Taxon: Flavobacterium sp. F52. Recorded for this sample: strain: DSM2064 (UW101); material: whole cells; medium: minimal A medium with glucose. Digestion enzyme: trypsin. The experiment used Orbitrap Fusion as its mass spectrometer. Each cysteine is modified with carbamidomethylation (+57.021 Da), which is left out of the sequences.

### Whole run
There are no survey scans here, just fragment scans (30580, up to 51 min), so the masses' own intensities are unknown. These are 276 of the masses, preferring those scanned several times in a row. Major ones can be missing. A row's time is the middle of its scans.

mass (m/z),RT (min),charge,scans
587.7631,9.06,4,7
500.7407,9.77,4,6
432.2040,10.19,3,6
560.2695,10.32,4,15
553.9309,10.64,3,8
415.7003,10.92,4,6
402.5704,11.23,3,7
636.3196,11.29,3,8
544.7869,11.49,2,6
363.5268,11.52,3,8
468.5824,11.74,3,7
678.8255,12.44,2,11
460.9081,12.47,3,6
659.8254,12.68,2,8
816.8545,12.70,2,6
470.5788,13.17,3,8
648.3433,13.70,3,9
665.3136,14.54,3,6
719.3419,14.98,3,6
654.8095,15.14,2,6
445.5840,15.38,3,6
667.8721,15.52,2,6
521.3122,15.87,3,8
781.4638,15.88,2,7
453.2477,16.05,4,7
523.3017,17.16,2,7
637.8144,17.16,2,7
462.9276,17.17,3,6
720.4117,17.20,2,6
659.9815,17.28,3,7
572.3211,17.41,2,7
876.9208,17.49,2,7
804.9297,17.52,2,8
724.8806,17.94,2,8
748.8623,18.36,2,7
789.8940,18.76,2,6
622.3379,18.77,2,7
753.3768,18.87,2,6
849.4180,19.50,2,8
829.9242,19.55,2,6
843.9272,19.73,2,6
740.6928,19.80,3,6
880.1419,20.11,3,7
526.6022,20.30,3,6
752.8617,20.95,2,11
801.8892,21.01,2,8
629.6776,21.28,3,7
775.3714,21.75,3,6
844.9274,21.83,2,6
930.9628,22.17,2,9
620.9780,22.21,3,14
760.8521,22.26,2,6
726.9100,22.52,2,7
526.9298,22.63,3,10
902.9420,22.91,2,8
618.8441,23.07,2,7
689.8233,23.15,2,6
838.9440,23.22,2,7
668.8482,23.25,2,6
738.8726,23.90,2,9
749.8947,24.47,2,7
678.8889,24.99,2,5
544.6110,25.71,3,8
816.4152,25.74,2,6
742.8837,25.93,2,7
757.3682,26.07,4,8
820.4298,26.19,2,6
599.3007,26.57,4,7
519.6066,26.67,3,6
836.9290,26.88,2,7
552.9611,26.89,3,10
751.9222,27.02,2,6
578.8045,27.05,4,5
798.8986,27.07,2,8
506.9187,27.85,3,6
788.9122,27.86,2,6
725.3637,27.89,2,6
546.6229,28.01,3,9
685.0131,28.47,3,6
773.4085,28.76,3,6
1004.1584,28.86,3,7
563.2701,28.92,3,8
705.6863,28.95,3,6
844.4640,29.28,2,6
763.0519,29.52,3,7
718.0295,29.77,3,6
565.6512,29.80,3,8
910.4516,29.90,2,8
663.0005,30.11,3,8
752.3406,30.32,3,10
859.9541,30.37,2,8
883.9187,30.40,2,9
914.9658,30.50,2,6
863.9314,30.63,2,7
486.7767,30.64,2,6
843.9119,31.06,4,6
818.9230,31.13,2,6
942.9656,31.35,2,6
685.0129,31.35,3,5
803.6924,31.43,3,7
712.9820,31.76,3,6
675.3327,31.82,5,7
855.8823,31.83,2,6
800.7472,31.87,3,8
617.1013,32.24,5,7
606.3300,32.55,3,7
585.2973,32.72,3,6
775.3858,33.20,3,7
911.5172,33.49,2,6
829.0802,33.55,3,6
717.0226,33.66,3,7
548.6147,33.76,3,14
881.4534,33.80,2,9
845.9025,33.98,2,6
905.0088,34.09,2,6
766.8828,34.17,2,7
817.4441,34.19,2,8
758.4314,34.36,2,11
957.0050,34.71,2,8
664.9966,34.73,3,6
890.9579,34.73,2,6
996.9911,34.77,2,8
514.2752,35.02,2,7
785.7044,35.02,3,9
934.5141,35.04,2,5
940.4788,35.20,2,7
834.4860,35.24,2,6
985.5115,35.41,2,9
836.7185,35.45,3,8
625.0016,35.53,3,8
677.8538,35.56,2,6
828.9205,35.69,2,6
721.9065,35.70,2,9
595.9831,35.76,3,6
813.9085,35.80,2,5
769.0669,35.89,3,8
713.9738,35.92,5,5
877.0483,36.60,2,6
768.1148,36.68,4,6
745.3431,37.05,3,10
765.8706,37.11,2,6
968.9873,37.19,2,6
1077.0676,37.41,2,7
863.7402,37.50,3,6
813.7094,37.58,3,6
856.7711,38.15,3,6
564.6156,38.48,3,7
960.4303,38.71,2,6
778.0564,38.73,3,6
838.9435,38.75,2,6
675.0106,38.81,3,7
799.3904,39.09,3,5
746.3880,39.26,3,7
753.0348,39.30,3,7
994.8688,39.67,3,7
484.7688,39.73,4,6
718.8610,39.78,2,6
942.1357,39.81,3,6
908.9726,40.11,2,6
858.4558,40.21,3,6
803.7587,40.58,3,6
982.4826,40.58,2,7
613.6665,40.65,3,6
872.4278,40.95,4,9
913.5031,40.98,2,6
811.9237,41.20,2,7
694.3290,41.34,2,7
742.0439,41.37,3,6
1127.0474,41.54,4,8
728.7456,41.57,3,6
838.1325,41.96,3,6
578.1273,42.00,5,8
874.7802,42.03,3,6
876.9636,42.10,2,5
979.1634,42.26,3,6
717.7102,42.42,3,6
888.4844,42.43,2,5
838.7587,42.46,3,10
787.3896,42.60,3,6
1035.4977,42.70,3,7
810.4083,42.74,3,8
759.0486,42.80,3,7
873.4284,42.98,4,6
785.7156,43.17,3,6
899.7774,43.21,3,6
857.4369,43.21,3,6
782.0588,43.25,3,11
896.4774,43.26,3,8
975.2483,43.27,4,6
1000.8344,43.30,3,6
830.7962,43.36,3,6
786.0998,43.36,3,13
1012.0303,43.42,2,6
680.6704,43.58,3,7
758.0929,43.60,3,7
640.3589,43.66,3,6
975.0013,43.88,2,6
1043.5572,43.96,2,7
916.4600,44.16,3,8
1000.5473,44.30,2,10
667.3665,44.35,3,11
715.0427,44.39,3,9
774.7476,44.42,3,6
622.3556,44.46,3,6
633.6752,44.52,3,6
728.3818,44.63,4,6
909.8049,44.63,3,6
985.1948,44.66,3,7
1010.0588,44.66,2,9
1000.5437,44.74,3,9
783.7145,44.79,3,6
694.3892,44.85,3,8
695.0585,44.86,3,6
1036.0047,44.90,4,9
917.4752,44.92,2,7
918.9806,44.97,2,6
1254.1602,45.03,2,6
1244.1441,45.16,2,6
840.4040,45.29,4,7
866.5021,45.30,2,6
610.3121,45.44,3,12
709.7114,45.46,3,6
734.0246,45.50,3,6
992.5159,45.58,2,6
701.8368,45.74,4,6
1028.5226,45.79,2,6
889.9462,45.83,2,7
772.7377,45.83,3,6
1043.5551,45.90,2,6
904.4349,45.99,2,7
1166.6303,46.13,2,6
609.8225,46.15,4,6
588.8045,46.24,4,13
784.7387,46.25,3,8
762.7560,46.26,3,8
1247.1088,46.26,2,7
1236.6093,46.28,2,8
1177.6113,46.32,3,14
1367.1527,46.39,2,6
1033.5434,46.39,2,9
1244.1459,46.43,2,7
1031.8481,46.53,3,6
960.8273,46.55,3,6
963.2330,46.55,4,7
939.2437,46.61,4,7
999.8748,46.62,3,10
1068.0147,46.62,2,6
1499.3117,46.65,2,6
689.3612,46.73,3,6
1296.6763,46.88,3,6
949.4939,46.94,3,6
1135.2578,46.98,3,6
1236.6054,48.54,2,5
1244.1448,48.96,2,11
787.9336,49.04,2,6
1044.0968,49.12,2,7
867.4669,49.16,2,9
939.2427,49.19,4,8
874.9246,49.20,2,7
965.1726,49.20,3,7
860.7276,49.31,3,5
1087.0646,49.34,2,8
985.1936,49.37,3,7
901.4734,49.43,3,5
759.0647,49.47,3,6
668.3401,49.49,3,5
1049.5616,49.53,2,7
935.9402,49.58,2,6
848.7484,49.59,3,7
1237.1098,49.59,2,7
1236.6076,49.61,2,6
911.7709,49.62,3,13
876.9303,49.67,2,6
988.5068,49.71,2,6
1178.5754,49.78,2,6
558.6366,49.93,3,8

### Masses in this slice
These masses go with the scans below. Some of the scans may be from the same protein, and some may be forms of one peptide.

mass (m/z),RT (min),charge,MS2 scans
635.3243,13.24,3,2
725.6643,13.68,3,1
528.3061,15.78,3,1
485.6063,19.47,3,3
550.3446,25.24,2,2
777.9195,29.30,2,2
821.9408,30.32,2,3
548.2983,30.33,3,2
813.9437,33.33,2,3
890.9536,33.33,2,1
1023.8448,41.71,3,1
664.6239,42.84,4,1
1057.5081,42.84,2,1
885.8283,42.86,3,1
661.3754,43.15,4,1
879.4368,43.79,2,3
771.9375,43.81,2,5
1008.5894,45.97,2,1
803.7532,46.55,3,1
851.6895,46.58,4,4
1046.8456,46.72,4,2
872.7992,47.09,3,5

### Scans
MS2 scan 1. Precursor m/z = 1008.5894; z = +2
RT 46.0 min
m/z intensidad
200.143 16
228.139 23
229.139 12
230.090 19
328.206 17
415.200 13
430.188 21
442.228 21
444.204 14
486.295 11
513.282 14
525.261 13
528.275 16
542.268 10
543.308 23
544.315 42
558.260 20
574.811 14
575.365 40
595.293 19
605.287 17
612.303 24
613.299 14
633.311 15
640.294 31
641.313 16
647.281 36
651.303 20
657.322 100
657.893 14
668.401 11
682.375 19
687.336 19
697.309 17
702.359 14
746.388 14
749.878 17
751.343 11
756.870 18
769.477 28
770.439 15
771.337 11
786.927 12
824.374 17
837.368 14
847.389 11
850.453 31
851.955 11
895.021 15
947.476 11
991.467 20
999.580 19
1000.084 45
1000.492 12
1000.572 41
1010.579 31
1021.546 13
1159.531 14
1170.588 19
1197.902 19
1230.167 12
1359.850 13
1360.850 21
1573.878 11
Interpreted peaks:
486.295,y4
543.308,y5 +G
769.477,y7 +LI
575.365,y11++
1359.850,y13 +PL
895.021,y17++
228.139,b2 +NI
442.228,b4 +VD
657.322,b6 +NT
640.294,b6-NH3
947.476,b9-NH3
999.580,parent-H2O++
1000.084,parent-NH3++
430.188,VDNT internal
First choice: NIVDNTPLPIAVLIGPELK (confidence 90%)

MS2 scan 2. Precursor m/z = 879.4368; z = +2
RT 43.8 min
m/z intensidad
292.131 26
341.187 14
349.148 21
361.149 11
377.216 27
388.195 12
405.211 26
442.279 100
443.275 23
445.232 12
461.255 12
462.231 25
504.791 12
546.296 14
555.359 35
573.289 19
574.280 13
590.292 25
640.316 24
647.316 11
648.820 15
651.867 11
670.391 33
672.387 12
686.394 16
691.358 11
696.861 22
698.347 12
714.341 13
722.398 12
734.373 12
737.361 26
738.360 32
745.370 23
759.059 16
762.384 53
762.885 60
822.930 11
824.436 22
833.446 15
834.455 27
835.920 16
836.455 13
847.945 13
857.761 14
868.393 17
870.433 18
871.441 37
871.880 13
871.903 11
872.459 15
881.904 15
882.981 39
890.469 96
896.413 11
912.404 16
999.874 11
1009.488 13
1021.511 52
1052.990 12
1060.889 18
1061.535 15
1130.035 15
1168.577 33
Interpreted peaks:
442.279,y4
555.359,y5 +L
670.391,y6 +D
833.446,y7 +Y
890.469,y8 +G
1021.511,y9 +M
1168.577,y10 +F
648.820,y11++ +Q
762.384,y14++ +GLG
835.920,y15++ +F
292.131,b3 +SFG
405.211,b4 +L
462.231,b5 +G
590.292,b6 +Q
737.361,b7 +F
868.393,b8 +M
872.459,y8-H2O
640.316,y11-NH3++
377.216,a4
870.433,parent-H2O++
762.885,y14++ 13C
First choice: SFGLGQFMGYDLPIGR (confidence 99%)

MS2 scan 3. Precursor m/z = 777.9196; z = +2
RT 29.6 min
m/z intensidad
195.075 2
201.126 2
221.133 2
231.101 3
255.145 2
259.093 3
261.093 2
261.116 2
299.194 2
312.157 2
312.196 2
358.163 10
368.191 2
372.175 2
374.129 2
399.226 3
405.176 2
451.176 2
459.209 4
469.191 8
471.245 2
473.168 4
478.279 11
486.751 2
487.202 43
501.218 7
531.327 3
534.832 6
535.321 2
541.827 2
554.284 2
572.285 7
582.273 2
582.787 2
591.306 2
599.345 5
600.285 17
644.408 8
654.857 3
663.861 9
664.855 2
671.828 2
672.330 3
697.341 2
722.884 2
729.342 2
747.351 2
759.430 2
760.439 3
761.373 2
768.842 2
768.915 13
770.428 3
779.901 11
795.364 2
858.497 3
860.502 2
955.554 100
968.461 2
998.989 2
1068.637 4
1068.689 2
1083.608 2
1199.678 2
Interpreted peaks:
531.327,y4
644.408,y5 +I
759.430,y6 +D
858.497,y7 +V
955.554,y8 +P
478.279,y8++
1068.637,y9 +I
534.832,y9++
599.345,y10++ +E
663.861,y11++ +E
358.163,b3 +EVE
487.202,b4 +E
600.285,b5 +I
697.341,b6 +P
654.857,y11-H2O++
469.191,b4-H2O
582.273,b5-H2O
201.126,a2
459.209,a4
768.915,parent-H2O++
259.093,EE internal
372.175,EEI internal
471.245,VEEI internal
First choice: EVEEIPVDIKVER (confidence 99%)
Source protein: Gliding motility-associated lipoprotein GldB (SAMN02927916_4486, A0ABY0M3N2, Flavobacterium anhuiense)

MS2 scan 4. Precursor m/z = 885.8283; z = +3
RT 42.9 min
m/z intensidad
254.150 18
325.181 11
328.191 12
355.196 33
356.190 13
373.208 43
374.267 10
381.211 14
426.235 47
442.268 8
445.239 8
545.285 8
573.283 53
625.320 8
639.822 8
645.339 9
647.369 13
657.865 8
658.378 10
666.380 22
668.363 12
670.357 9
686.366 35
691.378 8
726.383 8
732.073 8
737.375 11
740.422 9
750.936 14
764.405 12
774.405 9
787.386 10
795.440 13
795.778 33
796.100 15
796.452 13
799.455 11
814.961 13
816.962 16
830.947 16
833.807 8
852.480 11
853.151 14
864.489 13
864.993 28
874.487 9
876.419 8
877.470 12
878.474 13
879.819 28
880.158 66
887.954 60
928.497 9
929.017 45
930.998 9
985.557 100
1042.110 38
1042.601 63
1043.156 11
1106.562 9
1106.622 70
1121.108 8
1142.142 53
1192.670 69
Interpreted peaks:
647.369,y6
750.936,y14++
814.961,y15++ +Q
864.489,y16++ +V
929.017,y17++ +E
985.557,y18++ +I
1042.110,y19++ +I
1106.622,y20++ +E
1142.142,y21++ +A
1192.670,y22++ +T
795.440,y22+++
373.208,b4
573.283,b6 +AE
686.366,b7 +I
799.455,b8 +I
928.497,b9 +E
254.150,b3-H2O
355.196,b4-H2O
426.235,b5-H2O
668.363,b7-H2O
658.378,a7
879.819,parent-H2O+++
880.158,parent-NH3+++
442.268,KELA internal
795.778,y22+++ 13C
First choice: TGLTAEIIEVQGIKELAELGTDKVK (confidence 90%)

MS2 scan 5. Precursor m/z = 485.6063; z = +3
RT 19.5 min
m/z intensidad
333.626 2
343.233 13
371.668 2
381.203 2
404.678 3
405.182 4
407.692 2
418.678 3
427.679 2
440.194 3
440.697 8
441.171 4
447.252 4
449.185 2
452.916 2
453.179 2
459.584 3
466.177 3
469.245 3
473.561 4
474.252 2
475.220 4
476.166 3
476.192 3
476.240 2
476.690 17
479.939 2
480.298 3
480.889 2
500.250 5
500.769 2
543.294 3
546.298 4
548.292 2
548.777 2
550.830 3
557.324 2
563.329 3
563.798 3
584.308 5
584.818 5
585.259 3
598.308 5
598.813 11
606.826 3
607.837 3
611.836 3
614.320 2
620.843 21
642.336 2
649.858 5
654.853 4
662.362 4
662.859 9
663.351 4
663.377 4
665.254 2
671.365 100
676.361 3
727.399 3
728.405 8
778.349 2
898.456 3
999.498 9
Interpreted peaks:
343.233,y3 +PVK
480.298,y4 +H
728.405,y6 +FT
563.329,y9++ +RLQ
620.843,y10++ +D
671.365,y11++ +T
727.399,b6
654.853,b11++
611.836,y10-H2O++
662.362,y11-H2O++
662.859,y11-NH3++
469.245,b4-NH3
First choice: ITDRLQFTHPVK (confidence 99%)
Source protein: Methyltransferase (BB050_02075, A0AAC9CZN5, Flavobacterium anhuiense)

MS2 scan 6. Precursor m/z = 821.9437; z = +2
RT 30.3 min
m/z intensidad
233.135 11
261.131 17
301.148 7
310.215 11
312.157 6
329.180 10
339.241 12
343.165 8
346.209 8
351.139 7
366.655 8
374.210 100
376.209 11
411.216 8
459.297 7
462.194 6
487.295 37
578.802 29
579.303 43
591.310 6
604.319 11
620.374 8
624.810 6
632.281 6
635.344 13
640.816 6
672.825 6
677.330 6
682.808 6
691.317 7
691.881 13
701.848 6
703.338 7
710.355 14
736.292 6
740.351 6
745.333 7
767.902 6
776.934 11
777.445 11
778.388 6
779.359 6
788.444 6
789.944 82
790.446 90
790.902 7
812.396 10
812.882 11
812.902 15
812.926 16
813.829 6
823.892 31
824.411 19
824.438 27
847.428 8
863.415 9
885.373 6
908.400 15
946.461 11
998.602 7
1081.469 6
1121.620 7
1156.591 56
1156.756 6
Interpreted peaks:
703.338,y6
946.461,y8 +KD
1156.591,y10 +PI
578.802,y10++
635.344,y11++ +I
691.881,y12++ +I
261.131,b2 +M[+15.9949]L
374.210,b3 +I
487.295,b4 +I
310.215,b3-CH4SO
233.135,a2
459.297,a4
789.944,parent-CH4SO++
301.148,KDG internal
339.241,PIK internal
790.446,parent-CH4SO++ 13C
First choice: M[+15.9949]LIIPIKDGENIDR (confidence 90%)
Source protein: Small ribosomal subunit protein bS21 (rpsU, A0A2N9P7X4, Flavobacterium columnare)

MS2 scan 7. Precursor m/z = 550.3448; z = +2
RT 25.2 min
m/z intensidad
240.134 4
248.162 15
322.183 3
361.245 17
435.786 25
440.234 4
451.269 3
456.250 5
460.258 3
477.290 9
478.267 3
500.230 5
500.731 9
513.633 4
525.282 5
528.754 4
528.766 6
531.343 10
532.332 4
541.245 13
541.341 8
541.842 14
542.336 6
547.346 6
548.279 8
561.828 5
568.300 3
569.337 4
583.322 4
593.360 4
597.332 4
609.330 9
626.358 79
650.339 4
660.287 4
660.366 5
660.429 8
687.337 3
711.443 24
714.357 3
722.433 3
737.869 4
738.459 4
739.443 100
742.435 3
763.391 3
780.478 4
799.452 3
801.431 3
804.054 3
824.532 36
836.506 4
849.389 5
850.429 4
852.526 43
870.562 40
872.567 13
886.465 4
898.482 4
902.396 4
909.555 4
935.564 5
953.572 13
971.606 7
Interpreted peaks:
248.162,y2 +TK
361.245,y3 +I
531.343,y5 +GI
456.250,b4
569.337,b5 +L
626.358,b6 +G
739.443,b7 +I
852.526,b8 +I
953.572,b9 +T
477.290,b9++
609.330,b6-NH3
935.564,b9-H2O
711.443,a7
824.532,a8
541.341,parent-H2O++
First choice: RAEVLGIITK (confidence 99%)
Source protein: UDP-N-acetylmuramate--L-alanine ligase (murC, A0A2N9P7T8, Flavobacterium columnare)

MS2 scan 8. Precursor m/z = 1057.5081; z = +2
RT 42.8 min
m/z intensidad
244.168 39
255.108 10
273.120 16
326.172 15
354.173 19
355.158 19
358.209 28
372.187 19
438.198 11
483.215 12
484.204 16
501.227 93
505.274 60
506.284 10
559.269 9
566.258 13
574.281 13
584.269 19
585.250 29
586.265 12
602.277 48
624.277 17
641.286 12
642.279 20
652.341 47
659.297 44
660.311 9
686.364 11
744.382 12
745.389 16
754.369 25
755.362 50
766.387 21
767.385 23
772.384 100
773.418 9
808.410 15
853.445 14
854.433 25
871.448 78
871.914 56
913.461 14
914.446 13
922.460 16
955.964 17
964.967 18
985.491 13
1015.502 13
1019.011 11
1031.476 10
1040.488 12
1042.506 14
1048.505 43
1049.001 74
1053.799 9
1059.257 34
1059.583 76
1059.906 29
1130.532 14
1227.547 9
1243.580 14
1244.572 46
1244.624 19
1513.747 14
Interpreted peaks:
244.168,y2 +PK
358.209,y3 +N
505.274,y4 +F
652.341,y5 +F
766.387,y6 +N
913.461,y7 +F
1243.580,y10 +NDT
871.914,y15++
964.967,y17++ +SV
273.120,b3 +ANS
372.187,b4 +V
501.227,b5 +E
602.277,b6 +T
659.297,b7 +G
772.384,b8 +L
871.448,b9 +V
985.491,b10 +N
955.964,y17-H2O++
255.108,b3-H2O
354.173,b4-H2O
355.158,b4-NH3
483.215,b5-H2O
484.204,b5-NH3
584.269,b6-H2O
585.250,b6-NH3
641.286,b7-H2O
642.279,b7-NH3
754.369,b8-H2O
755.362,b8-NH3
853.445,b9-H2O
854.433,b9-NH3
574.281,a6
744.382,a8
1048.505,parent-H2O++
1049.001,parent-NH3++
First choice: ANSVETGLVNDTFNFFNPK (confidence 99%)

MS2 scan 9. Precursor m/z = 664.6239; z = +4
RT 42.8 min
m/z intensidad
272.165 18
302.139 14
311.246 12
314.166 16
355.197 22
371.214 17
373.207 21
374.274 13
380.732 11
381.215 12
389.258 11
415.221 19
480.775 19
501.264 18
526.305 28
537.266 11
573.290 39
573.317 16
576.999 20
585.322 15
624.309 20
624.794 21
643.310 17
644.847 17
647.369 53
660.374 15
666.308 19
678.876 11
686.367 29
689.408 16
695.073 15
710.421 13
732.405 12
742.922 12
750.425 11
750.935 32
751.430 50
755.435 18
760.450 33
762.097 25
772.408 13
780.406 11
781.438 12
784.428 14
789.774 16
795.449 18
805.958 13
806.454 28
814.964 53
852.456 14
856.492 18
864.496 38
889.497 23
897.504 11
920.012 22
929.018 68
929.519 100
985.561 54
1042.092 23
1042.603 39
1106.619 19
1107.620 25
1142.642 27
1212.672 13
Same neutral mass as scan 4, in a different charge state and at about the same time. Recurring here: that scan's y14++, y15++, y16++, y17++, y18++, y19++, y20++ and y22+++.
Interpreted peaks:
374.274,y3 +KVK
647.369,y6 +GTD
760.450,y7 +L
380.732,y7++
889.497,y8 +E
480.775,y9++ +A
750.935,y14++
814.964,y15++ +Q
864.496,y16++ +V
929.018,y17++ +E
985.561,y18++ +I
1042.092,y19++ +I
695.073,y19+++
1106.619,y20++ +E
795.449,y22+++ +TA
272.165,b3 +TGL
373.207,b4 +T
573.290,b6 +AE
686.367,b7 +I
573.317,y5-NH3
805.958,y15-H2O++
806.454,y15-NH3++
920.012,y17-H2O++
355.197,b4-H2O
781.438,b8-H2O
660.374,parent-NH3++++
415.221,LTAE internal
751.430,y14++ 13C
929.519,y17++ 13C
First choice: TGLTAEIIEVQGIKELAELGTDKVK (confidence 99%)

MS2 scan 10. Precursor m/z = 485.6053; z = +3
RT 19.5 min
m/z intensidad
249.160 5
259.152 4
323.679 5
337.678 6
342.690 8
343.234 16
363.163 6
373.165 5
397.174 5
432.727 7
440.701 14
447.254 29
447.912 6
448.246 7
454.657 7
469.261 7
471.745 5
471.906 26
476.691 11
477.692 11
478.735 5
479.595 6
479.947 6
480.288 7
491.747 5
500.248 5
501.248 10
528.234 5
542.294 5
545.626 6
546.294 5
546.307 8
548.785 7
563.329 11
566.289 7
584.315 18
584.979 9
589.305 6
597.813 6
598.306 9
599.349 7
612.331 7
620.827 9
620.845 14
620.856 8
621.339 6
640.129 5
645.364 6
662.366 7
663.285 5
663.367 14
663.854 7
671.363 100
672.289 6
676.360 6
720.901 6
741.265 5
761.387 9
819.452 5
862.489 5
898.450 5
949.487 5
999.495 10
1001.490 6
The same precursor as scan 5 and at about the same time. Recurring here: that scan's y3, y4, y9++, y10++ and y11++.
Interpreted peaks:
343.234,y3 +PVK
480.288,y4 +H
563.329,y9++
620.845,y10++ +D
671.363,y11++ +T
447.912,y11+++
599.349,b5
612.331,y10-NH3++
662.366,y11-H2O++
448.246,y11+++ 13C
First choice: ITDRLQFTHPVK (confidence 99%)
Source protein: Methyltransferase (BB050_02075, A0AAC9CZN5, Flavobacterium anhuiense)

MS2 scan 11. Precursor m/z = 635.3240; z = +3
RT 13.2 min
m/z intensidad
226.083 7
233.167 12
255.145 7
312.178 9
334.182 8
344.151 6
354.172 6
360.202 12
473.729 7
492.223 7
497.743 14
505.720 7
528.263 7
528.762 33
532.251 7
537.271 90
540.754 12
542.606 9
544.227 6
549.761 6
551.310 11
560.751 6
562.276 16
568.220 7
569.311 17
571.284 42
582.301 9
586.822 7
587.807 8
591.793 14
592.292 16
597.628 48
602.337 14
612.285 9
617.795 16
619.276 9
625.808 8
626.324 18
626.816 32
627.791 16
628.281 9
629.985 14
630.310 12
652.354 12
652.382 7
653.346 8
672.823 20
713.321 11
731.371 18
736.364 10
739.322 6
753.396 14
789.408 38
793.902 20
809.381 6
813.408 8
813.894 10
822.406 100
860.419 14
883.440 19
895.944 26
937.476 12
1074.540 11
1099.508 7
Interpreted peaks:
360.202,y3 +ANR
602.337,y5 +NK
731.371,y6 +E
860.419,y7 +E
672.823,y12++
793.902,y15++ +GGK
822.406,y16++ +G
895.944,y17++ +F
597.628,y17+++
813.408,y16-H2O++
813.894,y16-NH3++
753.396,b8-H2O
233.167,a2
First choice: LFGGGKPNATTEENKANR (confidence 90%)

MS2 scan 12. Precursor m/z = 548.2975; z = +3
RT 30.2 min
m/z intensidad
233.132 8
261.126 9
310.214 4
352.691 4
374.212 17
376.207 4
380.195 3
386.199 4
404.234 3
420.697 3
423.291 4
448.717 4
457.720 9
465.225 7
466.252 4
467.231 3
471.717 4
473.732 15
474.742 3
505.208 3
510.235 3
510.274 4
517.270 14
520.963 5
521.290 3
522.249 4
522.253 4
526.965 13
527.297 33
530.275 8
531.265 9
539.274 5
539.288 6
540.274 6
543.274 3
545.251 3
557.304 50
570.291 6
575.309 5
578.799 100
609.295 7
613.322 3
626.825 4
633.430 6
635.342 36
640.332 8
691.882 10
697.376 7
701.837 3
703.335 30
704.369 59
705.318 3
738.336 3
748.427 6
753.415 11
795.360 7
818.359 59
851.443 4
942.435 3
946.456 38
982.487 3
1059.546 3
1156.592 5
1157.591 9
The same neutral mass as scan 6, at another charge and at about the same time. Shared peaks include scan 6's b2, b3, y6, y8, y10, y10++, y11++ and y12++.
Interpreted peaks:
517.270,y4
703.335,y6 +GE
818.359,y7 +D
946.456,y8 +K
473.732,y8++
1059.546,y9 +I
530.275,y9++
1156.592,y10 +P
578.799,y10++
635.342,y11++ +I
691.882,y12++ +I
748.427,y13++ +L
261.126,b2 +M[+15.9949]L
374.212,b3 +I
386.199,y3-NH3
570.291,y10-NH3++
626.825,y11-NH3++
310.214,b3-CH4SO
633.430,b6-CH4SO
233.132,a2
526.965,parent-CH4SO+++
640.332,PIKDGE internal
First choice: M[+15.9949]LIIPIKDGENIDR (confidence 99%)
Source protein: Small ribosomal subunit protein bS21 (rpsU, A0A2N9P7X4, Flavobacterium columnare)

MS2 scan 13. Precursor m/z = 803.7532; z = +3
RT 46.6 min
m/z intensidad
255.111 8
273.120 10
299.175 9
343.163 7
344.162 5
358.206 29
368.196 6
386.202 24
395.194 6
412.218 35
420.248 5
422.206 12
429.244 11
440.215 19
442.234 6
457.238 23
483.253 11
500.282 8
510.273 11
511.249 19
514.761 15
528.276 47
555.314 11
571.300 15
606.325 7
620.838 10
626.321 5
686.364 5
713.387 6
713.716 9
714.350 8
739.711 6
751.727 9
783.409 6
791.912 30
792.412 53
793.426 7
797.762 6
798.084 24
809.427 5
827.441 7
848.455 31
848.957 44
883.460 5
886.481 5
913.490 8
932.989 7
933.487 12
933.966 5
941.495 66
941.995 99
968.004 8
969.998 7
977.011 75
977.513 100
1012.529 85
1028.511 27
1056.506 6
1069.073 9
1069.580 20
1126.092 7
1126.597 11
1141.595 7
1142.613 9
Interpreted peaks: -
First choice: no confident match

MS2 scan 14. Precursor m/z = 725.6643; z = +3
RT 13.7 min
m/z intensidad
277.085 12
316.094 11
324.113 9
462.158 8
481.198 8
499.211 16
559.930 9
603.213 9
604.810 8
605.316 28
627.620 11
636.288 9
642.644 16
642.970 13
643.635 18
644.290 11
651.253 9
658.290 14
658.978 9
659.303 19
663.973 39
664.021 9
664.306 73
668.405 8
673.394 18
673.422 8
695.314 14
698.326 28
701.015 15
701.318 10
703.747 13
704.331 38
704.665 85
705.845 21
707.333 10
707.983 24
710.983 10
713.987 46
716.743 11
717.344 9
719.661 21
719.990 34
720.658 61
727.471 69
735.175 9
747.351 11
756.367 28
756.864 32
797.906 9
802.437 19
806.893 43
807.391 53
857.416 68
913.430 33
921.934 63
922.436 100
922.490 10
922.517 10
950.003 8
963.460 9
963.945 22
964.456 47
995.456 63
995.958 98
Interpreted peaks:
673.394,y5
802.437,y6 +E
604.810,y9++ +YDK
705.845,y11++ +SD
756.367,y12++ +T
806.893,y13++ +T
857.416,y14++ +T
921.934,y15++ +E
995.456,y16++ +M[+15.9949]
663.973,y16+++
462.158,b4
747.351,y12-H2O++
913.430,y15-NH3++
316.094,b3-NH3
499.211,b5-CH4SO
704.331,parent-CH4SO+++
719.661,parent-H2O+++
719.990,parent-NH3+++
664.306,y16+++ 13C
704.665,parent-CH4SO+++ 13C
756.864,y12++ 13C
807.391,y13++ 13C
922.436,y15++ 13C
995.958,y16++ 13C
First choice: GQM[+15.9949]ETTTSDYDKEKLQER (confidence 99%)
Source protein: Chaperonin GroEL (groEL, A0A444W1C7, Flavobacterium anhuiense)

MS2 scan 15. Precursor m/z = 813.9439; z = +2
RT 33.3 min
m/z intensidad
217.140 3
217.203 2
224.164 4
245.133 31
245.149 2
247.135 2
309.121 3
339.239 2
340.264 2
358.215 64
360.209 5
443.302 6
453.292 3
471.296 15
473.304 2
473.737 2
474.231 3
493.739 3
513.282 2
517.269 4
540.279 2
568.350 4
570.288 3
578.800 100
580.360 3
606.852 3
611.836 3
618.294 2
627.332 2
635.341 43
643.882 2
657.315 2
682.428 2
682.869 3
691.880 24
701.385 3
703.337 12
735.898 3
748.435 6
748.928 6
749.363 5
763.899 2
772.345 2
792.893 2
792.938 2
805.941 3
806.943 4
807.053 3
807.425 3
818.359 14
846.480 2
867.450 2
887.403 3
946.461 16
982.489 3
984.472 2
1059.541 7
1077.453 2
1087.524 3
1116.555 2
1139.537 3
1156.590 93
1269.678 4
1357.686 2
Against scan 12, this peptide measures about 16.00 Da lighter. Shared peaks include that scan's y8, y8++, y9, y10, y10++, y11++, y12++ and y13++. Moved by the same mass: scan 12's b2 to 245.133, b3 to 358.215.
Interpreted peaks:
517.269,y4
703.337,y6 +GE
818.359,y7 +D
946.461,y8 +K
473.737,y8++
1059.541,y9 +I
1156.590,y10 +P
578.800,y10++
1269.678,y11 +I
635.341,y11++
691.880,y12++ +I
748.435,y13++ +L
245.133,b2 +ML
358.215,b3 +I
471.296,b4 +I
568.350,b5 +P
570.288,y10-NH3++
682.869,y12-H2O++
453.292,b4-H2O
217.140,a2
443.302,a4
339.239,PIK internal
First choice: MLIIPIKDGENIDR (confidence 99%)
Source protein: Small ribosomal subunit protein bS21 (rpsU, A0A2N9P7X4, Flavobacterium columnare)

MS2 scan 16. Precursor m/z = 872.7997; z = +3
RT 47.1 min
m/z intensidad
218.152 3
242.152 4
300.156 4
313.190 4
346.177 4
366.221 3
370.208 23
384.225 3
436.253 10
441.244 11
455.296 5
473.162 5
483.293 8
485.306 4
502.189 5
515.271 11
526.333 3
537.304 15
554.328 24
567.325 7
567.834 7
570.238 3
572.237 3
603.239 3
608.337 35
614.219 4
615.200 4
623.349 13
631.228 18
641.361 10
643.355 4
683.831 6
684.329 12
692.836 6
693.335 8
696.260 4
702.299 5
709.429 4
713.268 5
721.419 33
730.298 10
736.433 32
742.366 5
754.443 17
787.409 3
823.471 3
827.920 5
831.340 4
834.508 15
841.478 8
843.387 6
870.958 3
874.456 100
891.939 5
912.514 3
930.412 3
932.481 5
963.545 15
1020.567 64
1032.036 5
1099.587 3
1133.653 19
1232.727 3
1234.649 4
Interpreted peaks:
218.152,y2 +AK
436.253,y4 +AF
537.304,y5 +T
608.337,y6 +A
721.419,y7 +I
834.508,y8 +L
963.545,y9 +E
1020.567,y10 +G
1133.653,y11 +I
567.325,y11++
1232.727,y12 +V
1032.036,y20++
242.152,b2 +IQ
370.208,b3 +Q
483.293,b4 +I
554.328,b5 +A
641.361,b6 +S
754.443,b7 +I
841.478,b8 +S
912.514,b9 +A
787.409,y15-NH3++
623.349,b6-H2O
736.433,b7-H2O
823.471,b8-H2O
455.296,a4
526.333,a5
300.156,IGE internal
441.244,QQIA internal
473.162,NNDE internal
First choice: IQQIASISANNDEVIGELIATAFAK (confidence 99%)
Source protein: Chaperonin GroEL (groEL, A0A444W1C7, Flavobacterium anhuiense)

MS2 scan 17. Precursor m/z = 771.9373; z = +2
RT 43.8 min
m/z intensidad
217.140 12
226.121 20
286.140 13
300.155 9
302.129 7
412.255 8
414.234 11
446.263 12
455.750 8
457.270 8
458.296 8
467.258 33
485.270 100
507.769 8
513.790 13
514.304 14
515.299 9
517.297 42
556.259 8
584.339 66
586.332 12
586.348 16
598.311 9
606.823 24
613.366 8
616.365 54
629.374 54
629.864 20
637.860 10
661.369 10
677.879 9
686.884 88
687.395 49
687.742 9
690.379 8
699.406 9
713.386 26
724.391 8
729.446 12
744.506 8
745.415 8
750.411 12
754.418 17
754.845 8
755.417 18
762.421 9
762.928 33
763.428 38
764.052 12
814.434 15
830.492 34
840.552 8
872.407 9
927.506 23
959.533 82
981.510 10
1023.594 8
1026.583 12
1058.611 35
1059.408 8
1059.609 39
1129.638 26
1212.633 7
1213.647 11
Interpreted peaks:
446.263,y4
517.297,y5 +A
616.365,y6 +V
729.446,y7 +I
830.492,y8 +T
959.533,y9 +E
1058.611,y10 +V
1129.638,y11 +A
629.374,y12++ +K
686.884,y13++ +D
286.140,b3 +GID
414.234,b4 +K
485.270,b5 +A
584.339,b6 +V
713.386,b7 +E
814.434,b8 +T
927.506,b9 +I
1026.583,b10 +V
513.790,b10++
1212.633,b12 +AD
606.823,b12++
677.879,y13-H2O++
467.258,b5-H2O
455.750,b9-NH3++
598.311,b12-NH3++
690.379,b14-NH3++
762.928,parent-H2O++
763.428,parent-NH3++
300.155,AVE internal
1059.609,y10 13C
First choice: GIDKAVETIVADLAK (confidence 99%)
Source protein: Chaperonin GroEL (groEL, A0A444W1C7, Flavobacterium anhuiense)

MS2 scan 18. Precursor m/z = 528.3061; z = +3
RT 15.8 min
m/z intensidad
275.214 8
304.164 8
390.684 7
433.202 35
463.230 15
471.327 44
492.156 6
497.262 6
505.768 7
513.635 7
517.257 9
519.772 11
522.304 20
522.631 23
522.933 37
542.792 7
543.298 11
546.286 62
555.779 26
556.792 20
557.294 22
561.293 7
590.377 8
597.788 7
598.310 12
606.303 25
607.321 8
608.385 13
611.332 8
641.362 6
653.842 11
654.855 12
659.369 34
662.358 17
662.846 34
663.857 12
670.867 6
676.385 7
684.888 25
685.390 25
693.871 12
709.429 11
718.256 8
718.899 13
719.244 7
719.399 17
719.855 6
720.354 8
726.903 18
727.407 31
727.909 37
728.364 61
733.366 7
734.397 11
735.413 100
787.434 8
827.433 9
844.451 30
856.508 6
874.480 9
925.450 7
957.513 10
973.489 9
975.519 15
Compared with scan 5, the neutral mass is about 128.10 Da heavier. The peaks in common include scan 5's b6 and b11++. Moved by the same mass, divided by the ion's charge: scan 5's y3 to 471.327 (y4 here), y4 to 608.385 (y5 here), y6 to 856.508 (y7 here), y10++ to 684.888 (y11++ here), y11++ to 735.413 (y12++ here).
Interpreted peaks:
471.327,y4
608.385,y5 +H
709.429,y6 +T
856.508,y7 +F
684.888,y11++
735.413,y12++ +T
727.407,b6
874.480,b7 +F
975.519,b8 +T
556.792,b9++ +H
654.855,b11++ +PV
718.899,b12++ +K
676.385,y11-NH3++
726.903,y12-NH3++
957.513,b8-H2O
522.304,parent-H2O+++
522.631,parent-NH3+++
557.294,b9++ 13C
685.390,y11++ 13C
719.399,b12++ 13C
First choice: ITDRLQFTHPVKK (confidence 99%)
Source protein: Methyltransferase (BB050_02075, A0AAC9CZN5, Flavobacterium anhuiense)
Likely interfering peptide: KMLTHEGQIIEER [z=3] - y3 433.202, y4 546.286, b5 611.332, y5 659.369, y7 844.451, b8 925.450, y8 973.489

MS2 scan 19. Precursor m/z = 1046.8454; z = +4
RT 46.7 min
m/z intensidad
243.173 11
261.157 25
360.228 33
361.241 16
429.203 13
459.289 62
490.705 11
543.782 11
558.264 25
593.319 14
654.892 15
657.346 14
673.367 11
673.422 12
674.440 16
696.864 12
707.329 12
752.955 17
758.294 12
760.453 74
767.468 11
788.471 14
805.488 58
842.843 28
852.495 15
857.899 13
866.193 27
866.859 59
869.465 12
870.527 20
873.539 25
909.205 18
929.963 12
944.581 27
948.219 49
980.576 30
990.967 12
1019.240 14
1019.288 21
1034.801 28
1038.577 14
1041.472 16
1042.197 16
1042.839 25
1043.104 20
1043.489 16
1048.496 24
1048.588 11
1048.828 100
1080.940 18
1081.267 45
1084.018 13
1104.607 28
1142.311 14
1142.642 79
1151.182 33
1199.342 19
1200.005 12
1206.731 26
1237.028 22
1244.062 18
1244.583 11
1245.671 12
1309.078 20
Interpreted peaks:
261.157,y2 +NK
360.228,y3 +V
459.289,y4 +V
673.422,y6 +TL
760.453,y7 +S
873.539,y8 +L
944.581,y9 +A
1245.671,y12 +DGE
870.527,b8
654.892,b12++
752.955,b14++ +PV
788.471,b15++ +A
852.495,b16++ +Q
1206.731,b23++
866.193,b25+++ +IA
909.205,b26+++ +E
980.576,b28+++ +DV
1080.940,b31+++ +DGE
1104.607,b32+++ +A
1142.311,b33+++ +L
1081.267,b31+++ 13C
First choice: VSSLKELLPVLEPVAQSGKPLLIIAEDVDGEALSTLVVNK (confidence 90%)
Source protein: Chaperonin GroEL (groEL, A0A444W1C7, Flavobacterium anhuiense)

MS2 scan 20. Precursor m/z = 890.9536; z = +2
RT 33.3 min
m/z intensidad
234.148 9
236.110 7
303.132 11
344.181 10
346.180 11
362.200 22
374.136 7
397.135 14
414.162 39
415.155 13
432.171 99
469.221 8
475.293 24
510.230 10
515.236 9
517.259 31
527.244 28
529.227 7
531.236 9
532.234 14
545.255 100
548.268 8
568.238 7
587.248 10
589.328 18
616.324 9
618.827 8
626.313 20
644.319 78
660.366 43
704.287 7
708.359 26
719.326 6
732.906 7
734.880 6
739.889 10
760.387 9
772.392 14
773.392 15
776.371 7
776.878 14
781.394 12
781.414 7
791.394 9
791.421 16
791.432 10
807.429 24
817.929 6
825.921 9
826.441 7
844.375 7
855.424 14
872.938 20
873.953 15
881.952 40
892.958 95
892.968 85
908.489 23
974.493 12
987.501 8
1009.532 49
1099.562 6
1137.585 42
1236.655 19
Interpreted peaks:
234.148,y2 +SK
362.200,y3 +Q
475.293,y4 +I
589.328,y5 +N
660.366,y6 +A
807.429,y7 +F
908.489,y8 +T
1009.532,y9 +T
1137.585,y10 +Q
1236.655,y11 +V
618.827,y11++
739.889,y13++ +EI
303.132,b3 +NST
432.171,b4 +E
545.255,b5 +I
644.319,b6 +V
772.392,b7 +Q
974.493,b9 +TT
781.414,y14-H2O++
414.162,b4-H2O
527.244,b5-H2O
626.313,b6-H2O
855.424,b8-H2O
517.259,a5
616.324,a6
881.952,parent-H2O++
344.181,TEI internal
First choice: NSTEIVQTTFANIQSK (confidence 99%)

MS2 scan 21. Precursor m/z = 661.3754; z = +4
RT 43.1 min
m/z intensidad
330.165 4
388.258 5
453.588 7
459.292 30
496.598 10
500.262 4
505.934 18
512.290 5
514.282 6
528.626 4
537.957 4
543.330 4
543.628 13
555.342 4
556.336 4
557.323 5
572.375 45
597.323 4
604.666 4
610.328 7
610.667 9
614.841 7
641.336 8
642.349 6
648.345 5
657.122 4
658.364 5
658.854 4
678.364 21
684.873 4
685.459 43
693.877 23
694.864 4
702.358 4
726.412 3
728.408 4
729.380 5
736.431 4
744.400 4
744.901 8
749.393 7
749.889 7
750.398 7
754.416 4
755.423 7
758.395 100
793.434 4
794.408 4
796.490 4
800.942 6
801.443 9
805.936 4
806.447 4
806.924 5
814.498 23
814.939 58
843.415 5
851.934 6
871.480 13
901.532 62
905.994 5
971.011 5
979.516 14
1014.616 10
Interpreted peaks:
388.258,y3 +QIK
459.292,y4 +A
572.375,y5 +I
685.459,y6 +I
814.498,y7 +E
901.532,y8 +S
1014.616,y9 +L
678.364,b6
557.323,b10++
614.841,b11++ +D
693.877,b13++ +SA
758.395,b14++ +E
505.934,b14+++
814.939,b15++ +L
543.628,b15+++
871.480,b16++ +L
610.328,b17+++ +S
979.516,b18++ +E
555.342,y5-NH3
796.490,y7-H2O
684.873,b13-H2O++
749.393,b14-H2O++
749.889,b14-NH3++
805.936,b15-H2O++
905.994,b17-H2O++
971.011,b18-NH3++
657.122,parent-NH3++++
330.165,LSE internal
610.667,b17+++ 13C
First choice: KNQGLHPKPIDSAELLSEIIAQIK (confidence 99%)

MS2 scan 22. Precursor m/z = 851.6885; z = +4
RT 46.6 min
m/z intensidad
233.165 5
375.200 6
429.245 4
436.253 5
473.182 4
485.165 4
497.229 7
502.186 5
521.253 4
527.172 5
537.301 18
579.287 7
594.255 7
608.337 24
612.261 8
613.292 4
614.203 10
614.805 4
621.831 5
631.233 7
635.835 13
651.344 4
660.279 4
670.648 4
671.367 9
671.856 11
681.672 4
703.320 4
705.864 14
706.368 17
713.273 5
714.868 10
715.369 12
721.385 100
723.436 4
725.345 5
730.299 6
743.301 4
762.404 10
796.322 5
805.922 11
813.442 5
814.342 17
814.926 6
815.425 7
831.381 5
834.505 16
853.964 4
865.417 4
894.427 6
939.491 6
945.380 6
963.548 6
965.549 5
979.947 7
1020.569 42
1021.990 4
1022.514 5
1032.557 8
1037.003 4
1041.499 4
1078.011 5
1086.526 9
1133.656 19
Against scan 16, this peptide measures about 787.35 Da heavier. Recurring here: that scan's y4, y5, y6, y8, y9, y10 and y11.
Interpreted peaks:
436.253,y4
537.301,y5 +T
608.337,y6 +A
834.505,y8 +LI
963.548,y9 +E
1020.569,y10 +G
1133.656,y11 +I
660.279,b7
579.287,b11++
635.835,b12++ +I
714.868,b14++ +AS
814.926,b16++ +IS
1021.990,b20++
1086.526,b21++ +E
705.864,b14-H2O++
762.404,b15-H2O++
805.922,b16-H2O++
1078.011,b21-NH3++
706.368,b14-H2O++ 13C
715.369,b14++ 13C
815.425,b16++ 13C
First choice: VVGSDSDKIQQIASISANNDEVIGELIATAFAK (confidence 90%)
Source protein: Chaperonin GroEL (groEL, A0A444W1C7, Flavobacterium anhuiense)

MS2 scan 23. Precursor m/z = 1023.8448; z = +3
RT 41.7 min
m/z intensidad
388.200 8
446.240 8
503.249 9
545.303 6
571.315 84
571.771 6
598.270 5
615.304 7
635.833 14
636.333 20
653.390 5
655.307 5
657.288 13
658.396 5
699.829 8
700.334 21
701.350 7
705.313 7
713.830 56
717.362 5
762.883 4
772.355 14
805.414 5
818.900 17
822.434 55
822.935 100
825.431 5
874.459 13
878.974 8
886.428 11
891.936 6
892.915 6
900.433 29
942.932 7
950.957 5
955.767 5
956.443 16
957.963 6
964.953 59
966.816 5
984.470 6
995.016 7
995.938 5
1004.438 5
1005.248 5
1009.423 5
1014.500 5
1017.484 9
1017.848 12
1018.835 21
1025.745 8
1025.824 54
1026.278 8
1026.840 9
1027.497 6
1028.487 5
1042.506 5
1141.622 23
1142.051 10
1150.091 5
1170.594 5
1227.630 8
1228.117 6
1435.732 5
Interpreted peaks:
446.240,y4
545.303,y5 +V
874.459,y8 +SEI
1141.622,y11 +PGL
571.315,y11++
635.833,y12++ +E
717.362,y13++ +Y
822.434,y15++ +PI
878.974,y16++ +I
772.355,b6
657.288,b11++
713.830,b12++ +I
818.900,b14++ +PI
900.433,b15++ +Y
964.953,b16++ +E
1142.051,b20++
705.313,b12-NH3++
956.443,b16-NH3++
1017.848,parent-H2O+++
503.249,PIYE internal
655.307,PNTDNI internal
636.333,y12++ 13C
822.935,y15++ 13C
First choice: IKDWNDPNTDNIPIYEPGLSEIVAEAR (confidence 90%)

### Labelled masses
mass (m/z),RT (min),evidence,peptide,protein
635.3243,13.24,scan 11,LFGGGKPNATTEENKANR,-
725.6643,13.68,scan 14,GQM[+15.9949]ETTTSDYDKEKLQER,groEL
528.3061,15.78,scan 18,ITDRLQFTHPVKK,Methyltransferase (A0AAC9CZN5)
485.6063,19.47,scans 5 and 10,ITDRLQFTHPVK,Methyltransferase (A0AAC9CZN5)
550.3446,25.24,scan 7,RAEVLGIITK,murC
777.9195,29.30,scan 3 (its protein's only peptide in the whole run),EVEEIPVDIKVER,Gliding motility-associated lipoprotein GldB (A0ABY0M3N2) (rests on one peptide)
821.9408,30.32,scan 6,M[+15.9949]LIIPIKDGENIDR,rpsU
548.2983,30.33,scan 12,M[+15.9949]LIIPIKDGENIDR,rpsU
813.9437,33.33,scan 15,MLIIPIKDGENIDR,rpsU
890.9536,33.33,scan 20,NSTEIVQTTFANIQSK,-
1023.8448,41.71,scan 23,IKDWNDPNTDNIPIYEPGLSEIVAEAR,-
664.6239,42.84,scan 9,TGLTAEIIEVQGIKELAELGTDKVK,-
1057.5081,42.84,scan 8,ANSVETGLVNDTFNFFNPK,-
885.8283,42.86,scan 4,TGLTAEIIEVQGIKELAELGTDKVK,-
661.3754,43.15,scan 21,KNQGLHPKPIDSAELLSEIIAQIK,-
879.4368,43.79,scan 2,SFGLGQFMGYDLPIGR,-
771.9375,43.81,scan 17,GIDKAVETIVADLAK,groEL
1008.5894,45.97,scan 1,NIVDNTPLPIAVLIGPELK,-
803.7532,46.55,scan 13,not assigned,-
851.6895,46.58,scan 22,VVGSDSDKIQQIASISANNDEVIGELIATAFAK,groEL
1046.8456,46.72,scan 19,VSSLKELLPVLEPVAQSGKPLLIIAEDVDGEALSTLVVNK,groEL
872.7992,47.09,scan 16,IQQIASISANNDEVIGELIATAFAK,groEL

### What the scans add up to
- Scans 5, 10 and 18: 2 peptides of Methyltransferase (BB050_02075, A0AAC9CZN5, Flavobacterium anhuiense). These scans cover residues 141-153 of its 176 residues.
- Scans 14, 16, 17, 19 and 22: 5 peptides of Chaperonin GroEL (groEL, A0A444W1C7, Flavobacterium anhuiense). These scans cover residues 118-132, 136-168, 227-266 and 351-368 of its 543 residues.